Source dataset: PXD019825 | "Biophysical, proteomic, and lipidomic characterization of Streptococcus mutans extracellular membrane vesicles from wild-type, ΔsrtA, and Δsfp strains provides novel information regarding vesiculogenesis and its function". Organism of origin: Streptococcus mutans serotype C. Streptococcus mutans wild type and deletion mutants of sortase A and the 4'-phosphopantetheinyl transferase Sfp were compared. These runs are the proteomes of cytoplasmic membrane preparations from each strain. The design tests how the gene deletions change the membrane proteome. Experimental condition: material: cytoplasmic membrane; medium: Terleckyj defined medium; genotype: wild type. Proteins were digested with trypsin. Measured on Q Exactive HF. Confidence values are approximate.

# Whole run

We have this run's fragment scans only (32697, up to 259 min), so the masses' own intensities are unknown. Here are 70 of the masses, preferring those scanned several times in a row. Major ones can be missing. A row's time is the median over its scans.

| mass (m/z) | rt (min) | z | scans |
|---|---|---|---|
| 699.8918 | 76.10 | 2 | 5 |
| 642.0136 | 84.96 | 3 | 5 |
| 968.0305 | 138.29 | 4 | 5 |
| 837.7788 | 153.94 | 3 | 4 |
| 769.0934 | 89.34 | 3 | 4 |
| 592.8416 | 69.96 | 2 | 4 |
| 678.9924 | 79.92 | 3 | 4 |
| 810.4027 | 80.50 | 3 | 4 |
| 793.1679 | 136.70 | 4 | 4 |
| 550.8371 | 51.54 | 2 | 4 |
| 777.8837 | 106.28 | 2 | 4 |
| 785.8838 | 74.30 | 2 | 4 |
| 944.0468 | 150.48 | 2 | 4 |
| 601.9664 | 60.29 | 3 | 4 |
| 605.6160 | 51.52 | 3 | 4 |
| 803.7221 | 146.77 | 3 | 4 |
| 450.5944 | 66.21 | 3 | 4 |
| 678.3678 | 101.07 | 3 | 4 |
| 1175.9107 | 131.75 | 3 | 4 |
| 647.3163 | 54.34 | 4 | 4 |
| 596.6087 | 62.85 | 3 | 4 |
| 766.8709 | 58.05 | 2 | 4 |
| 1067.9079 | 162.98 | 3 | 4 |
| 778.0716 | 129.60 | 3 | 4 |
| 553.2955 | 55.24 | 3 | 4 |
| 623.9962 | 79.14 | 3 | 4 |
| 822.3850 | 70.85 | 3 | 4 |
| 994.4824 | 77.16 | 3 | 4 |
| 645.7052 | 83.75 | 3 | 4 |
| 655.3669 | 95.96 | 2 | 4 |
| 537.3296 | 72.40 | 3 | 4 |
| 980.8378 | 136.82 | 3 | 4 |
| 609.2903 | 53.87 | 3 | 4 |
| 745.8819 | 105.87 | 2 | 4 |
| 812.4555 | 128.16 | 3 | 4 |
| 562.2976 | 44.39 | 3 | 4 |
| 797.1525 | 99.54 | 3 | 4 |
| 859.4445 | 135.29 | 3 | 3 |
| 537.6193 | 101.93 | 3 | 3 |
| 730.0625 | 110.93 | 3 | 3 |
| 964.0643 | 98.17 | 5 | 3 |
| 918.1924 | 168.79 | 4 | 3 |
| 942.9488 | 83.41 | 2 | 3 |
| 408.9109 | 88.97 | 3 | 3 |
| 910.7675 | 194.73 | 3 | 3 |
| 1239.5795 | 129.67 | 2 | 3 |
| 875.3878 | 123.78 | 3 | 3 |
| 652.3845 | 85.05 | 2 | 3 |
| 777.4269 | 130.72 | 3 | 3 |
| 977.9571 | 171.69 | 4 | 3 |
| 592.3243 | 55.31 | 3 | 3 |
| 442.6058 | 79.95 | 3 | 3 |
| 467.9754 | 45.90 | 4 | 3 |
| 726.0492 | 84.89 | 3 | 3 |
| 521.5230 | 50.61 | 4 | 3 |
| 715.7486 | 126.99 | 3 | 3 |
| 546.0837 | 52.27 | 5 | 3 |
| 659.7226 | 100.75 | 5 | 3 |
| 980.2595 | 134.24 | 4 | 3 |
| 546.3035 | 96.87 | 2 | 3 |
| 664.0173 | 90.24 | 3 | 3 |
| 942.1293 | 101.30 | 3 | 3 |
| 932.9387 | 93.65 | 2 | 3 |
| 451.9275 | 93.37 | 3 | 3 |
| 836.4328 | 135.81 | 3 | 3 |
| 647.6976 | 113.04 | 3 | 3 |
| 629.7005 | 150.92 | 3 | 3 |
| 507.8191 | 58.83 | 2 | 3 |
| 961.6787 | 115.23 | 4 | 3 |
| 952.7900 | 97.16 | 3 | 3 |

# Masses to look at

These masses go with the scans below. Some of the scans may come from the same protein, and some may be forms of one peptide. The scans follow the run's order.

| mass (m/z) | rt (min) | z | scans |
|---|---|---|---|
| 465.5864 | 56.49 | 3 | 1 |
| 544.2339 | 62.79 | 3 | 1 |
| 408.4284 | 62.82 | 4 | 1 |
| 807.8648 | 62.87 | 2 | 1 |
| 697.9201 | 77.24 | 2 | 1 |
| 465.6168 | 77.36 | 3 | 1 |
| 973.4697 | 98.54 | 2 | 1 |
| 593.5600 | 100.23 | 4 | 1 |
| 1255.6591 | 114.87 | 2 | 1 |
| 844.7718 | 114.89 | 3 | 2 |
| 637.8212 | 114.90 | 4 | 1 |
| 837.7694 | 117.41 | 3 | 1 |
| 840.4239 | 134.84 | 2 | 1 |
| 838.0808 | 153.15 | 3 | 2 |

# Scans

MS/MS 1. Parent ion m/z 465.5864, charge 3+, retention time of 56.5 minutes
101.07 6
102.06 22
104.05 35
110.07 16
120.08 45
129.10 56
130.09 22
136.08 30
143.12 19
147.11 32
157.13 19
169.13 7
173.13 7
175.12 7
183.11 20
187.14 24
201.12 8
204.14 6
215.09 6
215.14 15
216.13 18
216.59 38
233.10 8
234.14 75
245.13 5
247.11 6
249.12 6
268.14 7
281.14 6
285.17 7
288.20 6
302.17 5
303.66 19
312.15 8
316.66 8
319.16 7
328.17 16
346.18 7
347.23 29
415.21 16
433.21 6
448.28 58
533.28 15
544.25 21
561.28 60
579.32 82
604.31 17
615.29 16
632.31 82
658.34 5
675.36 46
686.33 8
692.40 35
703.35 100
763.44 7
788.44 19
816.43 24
Sequences that fit:
1) QRFEAALMTLSK, probability 99%
Peak labels:
ion	m/z
b6	703.35
y5	579.32
b5	632.31
y2	234.14
b4	561.28
y4	448.28
y1-H2O	129.10
a6	675.36
imm. F	120.08
imm. M	104.05
y6	692.40
y1	147.11
y3	347.23
int. TL-CO	187.14
b7	816.43
imm. E	102.06
y1-NH3	130.09
b4-NH3	544.25
int. LS-H2O	183.11
a7	788.44
y2-H2O	216.13
int. LMT-H2O	328.17
b5-NH3	615.29
b3-NH3	415.21
a4	533.28
int. TL	215.14
b6-NH3	686.33
b5^2+	316.66
int. LS	201.12
int. MT	233.10
b2-NH3	268.14
int. LS-CO	173.13
y7	763.44
b2	285.17
int. LMT	346.18
int. MTLS	433.21
int. MT-H2O	215.09
b4^2+	281.14
a1	101.07
int. LM	245.13
int. TLS	302.17

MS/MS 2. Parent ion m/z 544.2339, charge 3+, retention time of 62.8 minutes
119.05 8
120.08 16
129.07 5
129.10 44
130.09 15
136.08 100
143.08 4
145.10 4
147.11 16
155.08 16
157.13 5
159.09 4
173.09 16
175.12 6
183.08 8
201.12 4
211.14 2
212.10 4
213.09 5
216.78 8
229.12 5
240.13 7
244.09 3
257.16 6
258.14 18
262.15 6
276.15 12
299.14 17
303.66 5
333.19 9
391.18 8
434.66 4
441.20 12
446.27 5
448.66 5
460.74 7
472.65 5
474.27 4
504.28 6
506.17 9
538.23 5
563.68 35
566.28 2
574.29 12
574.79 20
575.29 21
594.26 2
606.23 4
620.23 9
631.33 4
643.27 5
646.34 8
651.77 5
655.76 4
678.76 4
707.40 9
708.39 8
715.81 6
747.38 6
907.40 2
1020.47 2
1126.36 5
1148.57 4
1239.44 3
Sequences that fit:
1) EAGADFVGEDDLVQK + a calcium ion in place of two protons (+37.947 Da) (site open), probability 40%
2) none of these, probability 60%
Peak labels:
ion	m/z
y1-H2O	129.10
y2-NH3	258.14
imm. F	120.08
a2	173.09
y1	147.11
y1-NH3	130.09
b2-H2O	183.08
y13^2+	715.81
y2-H2O	257.16
precursor-H2O^3+	538.23
b11-H2O	1126.36
y11-NH3^2+	643.27
b12-H2O	1239.44
y10^2+	594.26

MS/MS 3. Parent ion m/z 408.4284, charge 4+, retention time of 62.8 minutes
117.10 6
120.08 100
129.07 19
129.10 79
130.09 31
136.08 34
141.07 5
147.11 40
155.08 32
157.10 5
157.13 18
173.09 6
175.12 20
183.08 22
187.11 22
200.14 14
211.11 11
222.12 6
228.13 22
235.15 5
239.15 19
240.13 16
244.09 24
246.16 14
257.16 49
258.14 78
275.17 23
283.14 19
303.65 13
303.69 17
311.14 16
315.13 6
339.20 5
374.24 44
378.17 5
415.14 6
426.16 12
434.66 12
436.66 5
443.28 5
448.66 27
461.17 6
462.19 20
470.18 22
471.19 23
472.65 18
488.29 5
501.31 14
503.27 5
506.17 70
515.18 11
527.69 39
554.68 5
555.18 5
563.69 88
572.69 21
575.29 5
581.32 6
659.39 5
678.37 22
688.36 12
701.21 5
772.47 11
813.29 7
Sequences that fit:
1) EAGADFVGEDDLVQK and a calcium ion in place of two protons (+37.947 Da), position not fixed by the fragments, probability 40%
2) none of these, probability 60%
Peak labels:
ion	m/z
imm. F	120.08
y1-H2O	129.10
y2-NH3	258.14
y2-H2O	257.16
y3	374.24
y1	147.11
y1-NH3	130.09
int. GAD	244.09
y8^2+	471.19
y2	275.17
b2-H2O	183.08
y8-H2O^2+	462.19
b4-H2O	311.14
b5-H2O	426.16
a2	173.09
int. AGAD	315.13
y6^2+	378.17

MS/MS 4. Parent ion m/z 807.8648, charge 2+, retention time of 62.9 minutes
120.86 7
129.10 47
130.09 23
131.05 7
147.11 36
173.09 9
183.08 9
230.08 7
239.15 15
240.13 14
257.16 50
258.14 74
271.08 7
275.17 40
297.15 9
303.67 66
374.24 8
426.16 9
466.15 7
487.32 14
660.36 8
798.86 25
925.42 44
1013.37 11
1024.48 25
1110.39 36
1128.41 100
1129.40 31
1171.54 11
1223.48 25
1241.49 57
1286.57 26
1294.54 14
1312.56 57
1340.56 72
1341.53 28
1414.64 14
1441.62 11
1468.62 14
Sequences that fit:
1) EAGADFVGEDDLVQK with a sodium ion in place of a proton (+21.982 Da); the site is not settled, probability 90%
Peak labels:
ion	m/z
b11	1128.41
y2-NH3	258.14
b13	1340.56
b12	1241.49
a13	1312.56
y2-H2O	257.16
y1-H2O	129.10
y8	925.42
y2	275.17
b11-H2O	1110.39
y1	147.11
y11	1286.57
y9	1024.48
precursor-H2O^2+	798.86
b12-H2O	1223.48
y1-NH3	130.09
y13	1414.64
b14	1468.62
y4	487.32
y10	1171.54
b10	1013.37
b2-H2O	183.08
a2	173.09
b5-H2O	426.16
y3	374.24

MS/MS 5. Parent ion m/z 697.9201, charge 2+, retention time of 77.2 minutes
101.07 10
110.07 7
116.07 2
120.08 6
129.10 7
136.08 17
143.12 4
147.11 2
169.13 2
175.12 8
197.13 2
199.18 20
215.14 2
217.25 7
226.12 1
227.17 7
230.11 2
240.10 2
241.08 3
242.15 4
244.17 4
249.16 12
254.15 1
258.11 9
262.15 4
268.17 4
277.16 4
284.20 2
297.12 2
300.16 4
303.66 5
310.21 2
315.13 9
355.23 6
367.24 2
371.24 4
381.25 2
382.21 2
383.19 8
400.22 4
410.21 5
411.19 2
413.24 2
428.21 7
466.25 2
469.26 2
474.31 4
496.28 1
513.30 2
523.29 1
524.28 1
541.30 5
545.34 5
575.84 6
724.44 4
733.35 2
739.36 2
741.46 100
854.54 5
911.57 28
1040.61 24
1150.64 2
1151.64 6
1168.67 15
Sequences that fit:
1) LIQEGIPVALVSR, probability 99%
Peak labels:
ion	m/z
y7	741.46
y9	911.57
y10	1040.61
a2	199.18
y11	1168.67
imm. Q	101.07
int. QE	258.11
int. QEG	315.13
y1	175.12
b2	227.17
int. IQEG	428.21
y11-H2O^2+	575.84
y11-NH3	1151.64
b3	355.23
y8	854.54
b5	541.30
y5	545.34
y7-NH3	724.44
int. IQ	242.15
int. EGI	300.16
int. GIP	268.17
y2	262.15
y7^2+	371.24
y4	474.31
int. PV-CO	169.13
int. IPVA	381.25
int. QE-CO	230.11
a5	513.30
int. VAL	284.20
int. QEG-H2O	297.12
int. QE-H2O	240.10
int. IPV	310.21
int. PV	197.13
int. GIPV	367.24
b5-NH3	524.28

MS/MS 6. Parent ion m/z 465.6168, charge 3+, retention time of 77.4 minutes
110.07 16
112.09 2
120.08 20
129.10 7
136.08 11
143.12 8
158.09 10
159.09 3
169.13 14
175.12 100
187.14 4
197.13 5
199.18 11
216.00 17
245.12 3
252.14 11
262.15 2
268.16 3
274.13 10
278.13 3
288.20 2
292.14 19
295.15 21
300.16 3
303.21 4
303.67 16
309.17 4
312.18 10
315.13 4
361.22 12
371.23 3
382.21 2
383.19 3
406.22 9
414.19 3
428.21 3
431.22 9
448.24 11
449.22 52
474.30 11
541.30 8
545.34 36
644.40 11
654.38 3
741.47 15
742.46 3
The same neutral mass as scan 5, at another charge and at about the same time. Shared peaks include scan 5's b5, y1, y2, y4, y5, y7 and y7^2+.
Sequences that fit:
1) LIQEGIPVALVSR, probability 99%
Peak labels:
ion	m/z
y1	175.12
y5	545.34
y7	741.47
int. PV-CO	169.13
y3	361.22
y6	644.40
y4	474.30
a2	199.18
y1-NH3	158.09
b5	541.30
int. PV	197.13
int. QEG	315.13
b6	654.38
y7^2+	371.23
int. GIP	268.16
int. EGI	300.16
int. IQEG	428.21
y2-NH3	245.12
y2	262.15
imm. R-NH3	112.09

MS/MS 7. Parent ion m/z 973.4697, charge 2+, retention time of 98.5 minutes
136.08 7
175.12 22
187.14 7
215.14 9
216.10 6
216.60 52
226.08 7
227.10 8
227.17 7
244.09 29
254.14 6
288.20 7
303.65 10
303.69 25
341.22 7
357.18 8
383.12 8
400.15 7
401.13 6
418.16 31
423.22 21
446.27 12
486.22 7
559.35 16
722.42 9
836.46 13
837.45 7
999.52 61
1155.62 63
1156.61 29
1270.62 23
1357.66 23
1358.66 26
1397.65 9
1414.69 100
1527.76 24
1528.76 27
Sequences that fit:
1) SSNELGSDGVYNYLSALR isolated at M+1, probability 99%
Peak labels:
ion	m/z
y13	1414.69
y10	1155.62
y8	999.52
b4	418.16
int. NE	244.09
y14 isotope	1528.76
y12 isotope	1358.66
y14	1527.76
y12	1357.66
y11	1270.62
y1	175.12
y5	559.35
y7	836.46
y4	446.27
y6	722.42
y13-NH3	1397.65
int. NEL	357.18
imm. Y	136.08
y2	288.20
b4-H2O	400.15
int. NE-H2O	226.08
int. NE-CO	216.10
b4-NH3	401.13

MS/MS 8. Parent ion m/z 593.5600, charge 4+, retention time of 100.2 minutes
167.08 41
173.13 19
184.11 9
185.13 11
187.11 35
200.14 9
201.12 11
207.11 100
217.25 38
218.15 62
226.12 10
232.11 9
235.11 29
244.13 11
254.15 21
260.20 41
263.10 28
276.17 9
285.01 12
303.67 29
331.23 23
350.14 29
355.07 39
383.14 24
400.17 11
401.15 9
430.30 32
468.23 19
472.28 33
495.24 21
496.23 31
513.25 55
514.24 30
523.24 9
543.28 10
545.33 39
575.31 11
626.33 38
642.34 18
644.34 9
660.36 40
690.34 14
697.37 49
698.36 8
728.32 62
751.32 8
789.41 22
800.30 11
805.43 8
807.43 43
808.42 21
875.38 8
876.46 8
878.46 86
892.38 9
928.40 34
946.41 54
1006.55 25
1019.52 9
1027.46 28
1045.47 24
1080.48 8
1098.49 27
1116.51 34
Sequences that fit:
1) VSFDADKLVENFKAFN[+0.9840]DVIAK, probability 99%
Peak labels:
ion	m/z
y8	878.46
y2	218.15
y7	807.43
y6	660.36
y5	545.33
b2	187.11
y4	430.30
int. SFD	350.14
y9	1006.55
y3	331.23
y7-H2O	789.41
y6-H2O	642.34
y12-NH3^2+	690.34
y2-NH3	201.12
y18^2+	1019.52
y2-H2O	200.14
b8	876.46

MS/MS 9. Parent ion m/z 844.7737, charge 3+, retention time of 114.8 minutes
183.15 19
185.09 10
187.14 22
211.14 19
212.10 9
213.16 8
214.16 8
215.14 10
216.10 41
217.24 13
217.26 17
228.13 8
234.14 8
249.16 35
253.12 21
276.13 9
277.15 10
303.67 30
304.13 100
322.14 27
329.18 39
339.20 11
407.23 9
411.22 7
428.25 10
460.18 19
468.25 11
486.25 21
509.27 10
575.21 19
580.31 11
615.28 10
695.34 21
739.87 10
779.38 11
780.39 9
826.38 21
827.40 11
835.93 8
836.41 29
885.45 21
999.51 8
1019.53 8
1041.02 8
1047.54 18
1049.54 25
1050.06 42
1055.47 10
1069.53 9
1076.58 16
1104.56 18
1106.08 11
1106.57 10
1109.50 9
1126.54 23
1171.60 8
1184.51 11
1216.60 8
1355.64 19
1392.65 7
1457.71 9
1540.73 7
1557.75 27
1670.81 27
Sequences that fit:
1) GTYITNLVLTTTQGPGIKVDANSF with a sodium ion in place of a proton (+21.982 Da); the site is not settled, probability 40%
2) none of these, probability 60%
Peak labels:
ion	m/z
b3-H2O	304.13
int. ITN	329.18
y15	1557.75
b3	322.14
y16	1670.81
y20^2+	1049.54
y11	1126.54
y17^2+	885.45
y2	253.12
y13	1355.64
y5	575.21
b10	1076.58
y21^2+	1106.08
y16-NH3^2+	827.40
y15^2+	779.38
int. TNLV	428.25
y10	1069.53
int. GPG	212.10
y11-NH3	1109.50
y16^2+	835.93
y20-NH3^2+	1041.02
y15-NH3	1540.73

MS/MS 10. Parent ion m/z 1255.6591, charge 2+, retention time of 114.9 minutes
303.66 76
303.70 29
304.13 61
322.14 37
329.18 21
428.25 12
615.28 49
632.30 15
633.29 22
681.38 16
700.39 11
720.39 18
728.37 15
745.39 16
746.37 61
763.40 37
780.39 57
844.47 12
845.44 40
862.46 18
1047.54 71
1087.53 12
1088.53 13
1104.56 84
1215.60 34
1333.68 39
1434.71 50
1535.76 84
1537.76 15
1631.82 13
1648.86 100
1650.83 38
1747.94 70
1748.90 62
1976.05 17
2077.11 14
Sequences that fit:
1) GTYITNLVLTTTQGPGIKVDANSF, probability 90%
Peak labels:
ion	m/z
y16	1648.86
y11	1104.56
y15	1535.76
y10	1047.54
y17	1747.94
b3-H2O	304.13
b7-NH3	746.37
y7	780.39
y14	1434.71
b8-NH3	845.44
y13	1333.68
b7	763.40
b3	322.14
y12-NH3	1215.60
b6-NH3	633.29
int. ITN	329.18
b8	862.46
b7-H2O	745.39
b6-H2O	632.30
y16-NH3	1631.82
y11-NH3 isotope	1088.53
b8-H2O	844.47
y11-NH3	1087.53

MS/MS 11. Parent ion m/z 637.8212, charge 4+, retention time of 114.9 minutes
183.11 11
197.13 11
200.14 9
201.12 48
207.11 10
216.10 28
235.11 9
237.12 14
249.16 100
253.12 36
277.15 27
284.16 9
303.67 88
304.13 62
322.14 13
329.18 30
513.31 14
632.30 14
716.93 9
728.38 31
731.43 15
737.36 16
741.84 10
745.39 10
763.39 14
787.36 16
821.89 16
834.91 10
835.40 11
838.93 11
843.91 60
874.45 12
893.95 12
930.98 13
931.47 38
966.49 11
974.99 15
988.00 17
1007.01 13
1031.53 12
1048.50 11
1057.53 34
Sequences that fit:
1) GTYITNLVLTTTQGPGIKVDANSF with a calcium ion in place of two protons (+37.947 Da) (unlocalised), probability 40%
2) none of these, probability 60%
Peak labels:
ion	m/z
b3-H2O	304.13
y16^2+	843.91
y2	253.12
y20^2+	1057.53
int. ITN	329.18
y15^2+	787.36
b7	763.39
b6-H2O	632.30
y19^2+	1007.01
b3	322.14
y16-NH3^2+	835.40
b7-H2O	745.39
y16-H2O^2+	834.91
y2-H2O	235.11

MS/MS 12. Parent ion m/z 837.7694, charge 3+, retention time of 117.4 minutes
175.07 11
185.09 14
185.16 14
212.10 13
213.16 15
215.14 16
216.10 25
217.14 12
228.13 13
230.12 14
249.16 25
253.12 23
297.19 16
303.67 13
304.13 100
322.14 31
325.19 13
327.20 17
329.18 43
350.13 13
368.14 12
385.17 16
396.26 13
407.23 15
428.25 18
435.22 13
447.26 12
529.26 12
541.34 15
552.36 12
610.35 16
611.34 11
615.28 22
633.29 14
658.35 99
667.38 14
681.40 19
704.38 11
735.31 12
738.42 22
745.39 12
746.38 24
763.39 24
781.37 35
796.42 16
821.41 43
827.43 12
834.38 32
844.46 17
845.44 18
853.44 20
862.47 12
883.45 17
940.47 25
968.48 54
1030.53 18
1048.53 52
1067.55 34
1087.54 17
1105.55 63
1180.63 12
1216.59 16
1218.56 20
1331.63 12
Relative to scan 10, this peptide measures about 0.98 Da heavier. Shared peaks include scan 10's b3 and b8. Moved by the same mass: scan 10's y7 to 781.37, y10 to 1048.53, y11 to 1105.55.
Sequences that fit:
1) GTYITNLVLTTTQGPGIKVDAN[+0.9840]SF, probability 90%
Peak labels:
ion	m/z
b3-H2O	304.13
y11	1105.55
y10	1048.53
int. ITN	329.18
y7	781.37
b3	322.14
b7-NH3	746.38
y2	253.12
int. TNLV	428.25
b8-NH3	845.44
b8-H2O	844.46
int. NLV	327.20
y11-H2O	1087.54
y12-NH3	1216.59
int. PGIKVD	610.35
b6-NH3	633.29
int. PGIK	396.26
int. GPG	212.10
int. GPGI	325.19
y3-H2O	350.13
b4	435.22
b8	862.47
y3	368.14
b7-H2O	745.39

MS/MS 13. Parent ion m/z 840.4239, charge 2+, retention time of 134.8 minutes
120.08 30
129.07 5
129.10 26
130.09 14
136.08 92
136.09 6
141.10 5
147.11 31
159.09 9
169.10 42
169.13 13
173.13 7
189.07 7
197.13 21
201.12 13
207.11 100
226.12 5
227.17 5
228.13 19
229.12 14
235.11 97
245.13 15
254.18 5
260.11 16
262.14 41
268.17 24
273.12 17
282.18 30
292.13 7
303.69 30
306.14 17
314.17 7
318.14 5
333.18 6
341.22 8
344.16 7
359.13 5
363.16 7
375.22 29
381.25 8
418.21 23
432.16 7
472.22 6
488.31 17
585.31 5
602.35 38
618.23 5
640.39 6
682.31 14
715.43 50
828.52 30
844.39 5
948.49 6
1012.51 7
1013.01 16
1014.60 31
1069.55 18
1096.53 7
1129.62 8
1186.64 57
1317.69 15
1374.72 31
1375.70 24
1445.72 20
Sequences that fit:
1) AYAGMGDWLLNILDK, probability 99%
Peak labels:
ion	m/z
a2	207.11
b2	235.11
imm. Y	136.08
y10	1186.64
y6	715.43
y2	262.14
y5	602.35
y8	1014.60
y12	1374.72
y1	147.11
y7	828.52
y3	375.22
y1-H2O	129.10
int. LN	228.13
b3	306.14
y4	488.31
int. AGM	260.11
y11	1317.69
int. LD	229.12
y1-NH3	130.09
int. LD-CO	201.12
imm. W	159.09
y9	1129.62
int. LLN	341.22
b4	363.16
int. GM	189.07
int. YAG	292.13
int. GDWL	472.22
int. LL	227.17
int. GDW	359.13
int. AG	129.07
y10-NH3^2+	585.31
Probable second peptide in the scan: VPAILEAVESVVGRPAFVSFDADK [z=3] - b2 197.13, b3 268.17, y3 333.18, b4 381.25, y10 1096.53

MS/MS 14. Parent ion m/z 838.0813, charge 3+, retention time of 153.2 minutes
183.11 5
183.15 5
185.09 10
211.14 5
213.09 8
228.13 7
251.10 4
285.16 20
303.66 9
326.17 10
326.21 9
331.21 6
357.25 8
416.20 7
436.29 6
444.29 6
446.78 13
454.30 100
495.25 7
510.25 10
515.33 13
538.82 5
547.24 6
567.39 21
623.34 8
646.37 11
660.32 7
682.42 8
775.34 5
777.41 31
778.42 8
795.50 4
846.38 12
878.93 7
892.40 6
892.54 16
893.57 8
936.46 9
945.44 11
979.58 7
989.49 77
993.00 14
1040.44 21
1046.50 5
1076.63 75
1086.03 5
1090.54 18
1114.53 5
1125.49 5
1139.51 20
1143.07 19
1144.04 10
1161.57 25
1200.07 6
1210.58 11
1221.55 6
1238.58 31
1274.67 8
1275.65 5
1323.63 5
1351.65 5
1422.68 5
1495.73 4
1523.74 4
Sequences that fit:
1) INGGWLDFDVVIATPDMMAIVGR + a sodium ion in place of a proton (+21.982 Da) (site open), probability 90%
Peak labels:
ion	m/z
y9	989.49
b11	1238.58
y7	777.41
y11	1161.57
b9	1040.44
b3	285.16
b10	1139.51
y21^2+	1143.07
y10	1090.54
y18^2+	993.00
y5	515.33
y6	646.37
a11	1210.58
int. PD-CO	185.09
y17^2+	936.46
int. PD	213.09
y12	1274.67
y16^2+	878.93
y9^2+	495.25
b2	228.13
b11-NH3	1221.55
y4	444.29
y22^2+	1200.07
y3	331.21
y20^2+	1114.53
y19^2+	1086.03
b12	1351.65
b14	1523.74

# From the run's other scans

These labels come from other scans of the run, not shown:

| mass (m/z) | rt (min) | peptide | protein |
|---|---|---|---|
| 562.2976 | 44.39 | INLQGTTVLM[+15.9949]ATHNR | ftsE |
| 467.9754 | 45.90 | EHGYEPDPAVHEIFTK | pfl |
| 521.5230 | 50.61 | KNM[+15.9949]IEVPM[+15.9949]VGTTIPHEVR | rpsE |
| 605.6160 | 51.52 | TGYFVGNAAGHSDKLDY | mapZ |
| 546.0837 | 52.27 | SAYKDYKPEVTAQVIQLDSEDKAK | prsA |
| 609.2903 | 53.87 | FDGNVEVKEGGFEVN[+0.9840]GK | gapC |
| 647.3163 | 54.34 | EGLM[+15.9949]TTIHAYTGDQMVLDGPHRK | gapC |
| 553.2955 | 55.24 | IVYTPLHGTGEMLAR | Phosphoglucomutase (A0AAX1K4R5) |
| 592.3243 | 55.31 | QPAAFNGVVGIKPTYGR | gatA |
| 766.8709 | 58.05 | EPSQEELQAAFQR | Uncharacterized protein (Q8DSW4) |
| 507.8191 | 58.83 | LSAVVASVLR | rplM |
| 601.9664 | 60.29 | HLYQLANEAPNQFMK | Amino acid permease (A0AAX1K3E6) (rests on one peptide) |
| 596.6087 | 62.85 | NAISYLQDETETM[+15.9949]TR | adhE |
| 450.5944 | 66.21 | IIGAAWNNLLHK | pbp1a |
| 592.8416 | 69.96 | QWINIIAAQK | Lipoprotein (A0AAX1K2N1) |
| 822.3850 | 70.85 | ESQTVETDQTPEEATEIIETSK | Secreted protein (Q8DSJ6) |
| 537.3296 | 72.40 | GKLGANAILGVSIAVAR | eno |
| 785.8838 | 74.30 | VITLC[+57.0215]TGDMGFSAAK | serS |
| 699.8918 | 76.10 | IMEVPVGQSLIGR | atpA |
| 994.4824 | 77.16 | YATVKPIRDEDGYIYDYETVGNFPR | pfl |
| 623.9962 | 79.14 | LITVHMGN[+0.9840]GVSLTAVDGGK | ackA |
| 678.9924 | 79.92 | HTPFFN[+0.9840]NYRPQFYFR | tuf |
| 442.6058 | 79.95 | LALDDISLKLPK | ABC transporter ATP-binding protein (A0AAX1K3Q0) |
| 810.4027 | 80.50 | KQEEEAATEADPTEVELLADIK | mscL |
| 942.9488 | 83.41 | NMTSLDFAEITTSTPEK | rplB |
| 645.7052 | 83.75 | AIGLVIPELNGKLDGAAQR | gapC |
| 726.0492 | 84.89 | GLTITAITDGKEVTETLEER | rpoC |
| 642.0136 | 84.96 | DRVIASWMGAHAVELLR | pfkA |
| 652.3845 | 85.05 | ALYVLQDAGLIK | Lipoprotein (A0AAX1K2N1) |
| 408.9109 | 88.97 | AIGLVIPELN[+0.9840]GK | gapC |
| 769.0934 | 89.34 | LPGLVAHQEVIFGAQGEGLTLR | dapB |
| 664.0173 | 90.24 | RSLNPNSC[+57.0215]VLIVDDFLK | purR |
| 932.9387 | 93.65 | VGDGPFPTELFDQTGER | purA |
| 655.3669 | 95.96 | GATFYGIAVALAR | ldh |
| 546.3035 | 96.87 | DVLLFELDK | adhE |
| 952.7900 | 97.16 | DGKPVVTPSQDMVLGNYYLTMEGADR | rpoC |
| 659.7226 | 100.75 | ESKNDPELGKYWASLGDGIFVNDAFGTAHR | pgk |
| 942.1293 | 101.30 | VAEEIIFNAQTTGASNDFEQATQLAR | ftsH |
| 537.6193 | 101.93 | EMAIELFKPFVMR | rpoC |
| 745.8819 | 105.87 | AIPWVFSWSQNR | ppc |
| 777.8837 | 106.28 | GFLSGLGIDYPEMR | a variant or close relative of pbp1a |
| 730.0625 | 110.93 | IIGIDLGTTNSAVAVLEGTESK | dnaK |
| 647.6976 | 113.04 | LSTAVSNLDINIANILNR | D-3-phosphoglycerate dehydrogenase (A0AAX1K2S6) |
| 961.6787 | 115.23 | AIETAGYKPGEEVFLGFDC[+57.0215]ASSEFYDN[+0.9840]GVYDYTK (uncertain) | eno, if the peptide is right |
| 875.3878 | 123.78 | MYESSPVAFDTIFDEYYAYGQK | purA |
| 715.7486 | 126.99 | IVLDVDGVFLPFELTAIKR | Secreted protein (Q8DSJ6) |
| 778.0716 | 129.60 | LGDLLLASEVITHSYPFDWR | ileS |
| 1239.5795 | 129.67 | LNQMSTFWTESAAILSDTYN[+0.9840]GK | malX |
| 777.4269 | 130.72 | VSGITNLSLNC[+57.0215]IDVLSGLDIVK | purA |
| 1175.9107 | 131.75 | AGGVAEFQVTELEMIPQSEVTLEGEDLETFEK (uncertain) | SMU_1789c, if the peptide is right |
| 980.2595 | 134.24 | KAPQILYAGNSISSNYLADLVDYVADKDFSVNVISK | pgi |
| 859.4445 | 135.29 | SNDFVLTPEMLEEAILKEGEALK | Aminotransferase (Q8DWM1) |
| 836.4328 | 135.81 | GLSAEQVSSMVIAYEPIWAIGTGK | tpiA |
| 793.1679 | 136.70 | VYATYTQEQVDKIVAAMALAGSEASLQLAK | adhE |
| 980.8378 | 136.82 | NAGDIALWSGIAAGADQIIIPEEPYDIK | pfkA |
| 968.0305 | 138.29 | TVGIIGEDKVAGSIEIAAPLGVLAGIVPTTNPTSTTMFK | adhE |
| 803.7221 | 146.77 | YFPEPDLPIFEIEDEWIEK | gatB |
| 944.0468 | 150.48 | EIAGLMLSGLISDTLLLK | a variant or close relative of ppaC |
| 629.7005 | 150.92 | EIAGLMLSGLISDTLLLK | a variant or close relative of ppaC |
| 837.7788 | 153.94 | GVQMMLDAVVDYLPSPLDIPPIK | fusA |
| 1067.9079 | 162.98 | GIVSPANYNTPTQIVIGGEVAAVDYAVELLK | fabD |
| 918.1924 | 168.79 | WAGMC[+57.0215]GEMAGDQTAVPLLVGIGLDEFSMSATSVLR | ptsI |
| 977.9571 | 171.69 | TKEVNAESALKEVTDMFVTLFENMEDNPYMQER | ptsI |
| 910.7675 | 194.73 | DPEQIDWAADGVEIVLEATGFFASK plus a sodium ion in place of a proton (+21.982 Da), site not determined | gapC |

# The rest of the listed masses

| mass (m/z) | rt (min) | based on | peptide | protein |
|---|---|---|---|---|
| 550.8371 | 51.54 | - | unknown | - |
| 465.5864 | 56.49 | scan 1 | QRFEAALMTLSK | hslO |
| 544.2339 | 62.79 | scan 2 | EAGADFVGEDDLVQK plus a calcium ion in place of two protons (+37.947 Da), site not determined (only a guess) | rplA, if the peptide is right |
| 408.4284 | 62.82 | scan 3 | EAGADFVGEDDLVQK, carrying a calcium ion in place of two protons (+37.947 Da) at an undetermined site (only a guess) | rplA, if the peptide is right |
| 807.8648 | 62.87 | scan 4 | EAGADFVGEDDLVQK with a sodium ion in place of a proton (+21.982 Da); the site is not settled | rplA |
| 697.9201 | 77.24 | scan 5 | LIQEGIPVALVSR | aspG |
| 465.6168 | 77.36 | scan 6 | LIQEGIPVALVSR | aspG |
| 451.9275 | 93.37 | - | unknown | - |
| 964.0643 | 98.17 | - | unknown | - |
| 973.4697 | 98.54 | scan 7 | SSNELGSDGVYNYLSALR isolated at M+1 | aspG |
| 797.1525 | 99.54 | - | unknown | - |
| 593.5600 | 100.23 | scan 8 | VSFDADKLVENFKAFN[+0.9840]DVIAK | rplA |
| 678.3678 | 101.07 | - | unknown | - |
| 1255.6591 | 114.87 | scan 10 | GTYITNLVLTTTQGPGIKVDANSF | rplA |
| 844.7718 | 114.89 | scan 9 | GTYITNLVLTTTQGPGIKVDANSF with a sodium ion in place of a proton (+21.982 Da) (unlocalised) (only a guess) | rplA, if the peptide is right |
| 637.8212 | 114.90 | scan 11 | GTYITNLVLTTTQGPGIKVDANSF + a calcium ion in place of two protons (+37.947 Da) (site open) (only a guess) | rplA, if the peptide is right |
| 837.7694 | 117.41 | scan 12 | GTYITNLVLTTTQGPGIKVDAN[+0.9840]SF | rplA |
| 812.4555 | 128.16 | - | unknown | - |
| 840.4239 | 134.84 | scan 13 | AYAGMGDWLLNILDK | aspG |
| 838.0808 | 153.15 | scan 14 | INGGWLDFDVVIATPDMMAIVGR with a sodium ion in place of a proton (+21.982 Da) (unlocalised) | rplA |

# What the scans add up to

- Scans 4, 8, 10, 12 and 14: 4 peptides of Large ribosomal subunit protein uL1 (rplA, Q8DSY0). These scans cover residues 89-126, 178-198 and 206-229 of its 229 residues. Scans 2, 3, 9 and 11 may belong here too.
- Scans 5, 6, 7 and 13: 3 peptides of asparaginase (aspG, Q8DSF7). These scans cover residues 112-129, 208-222 and 249-261 of its 319 residues.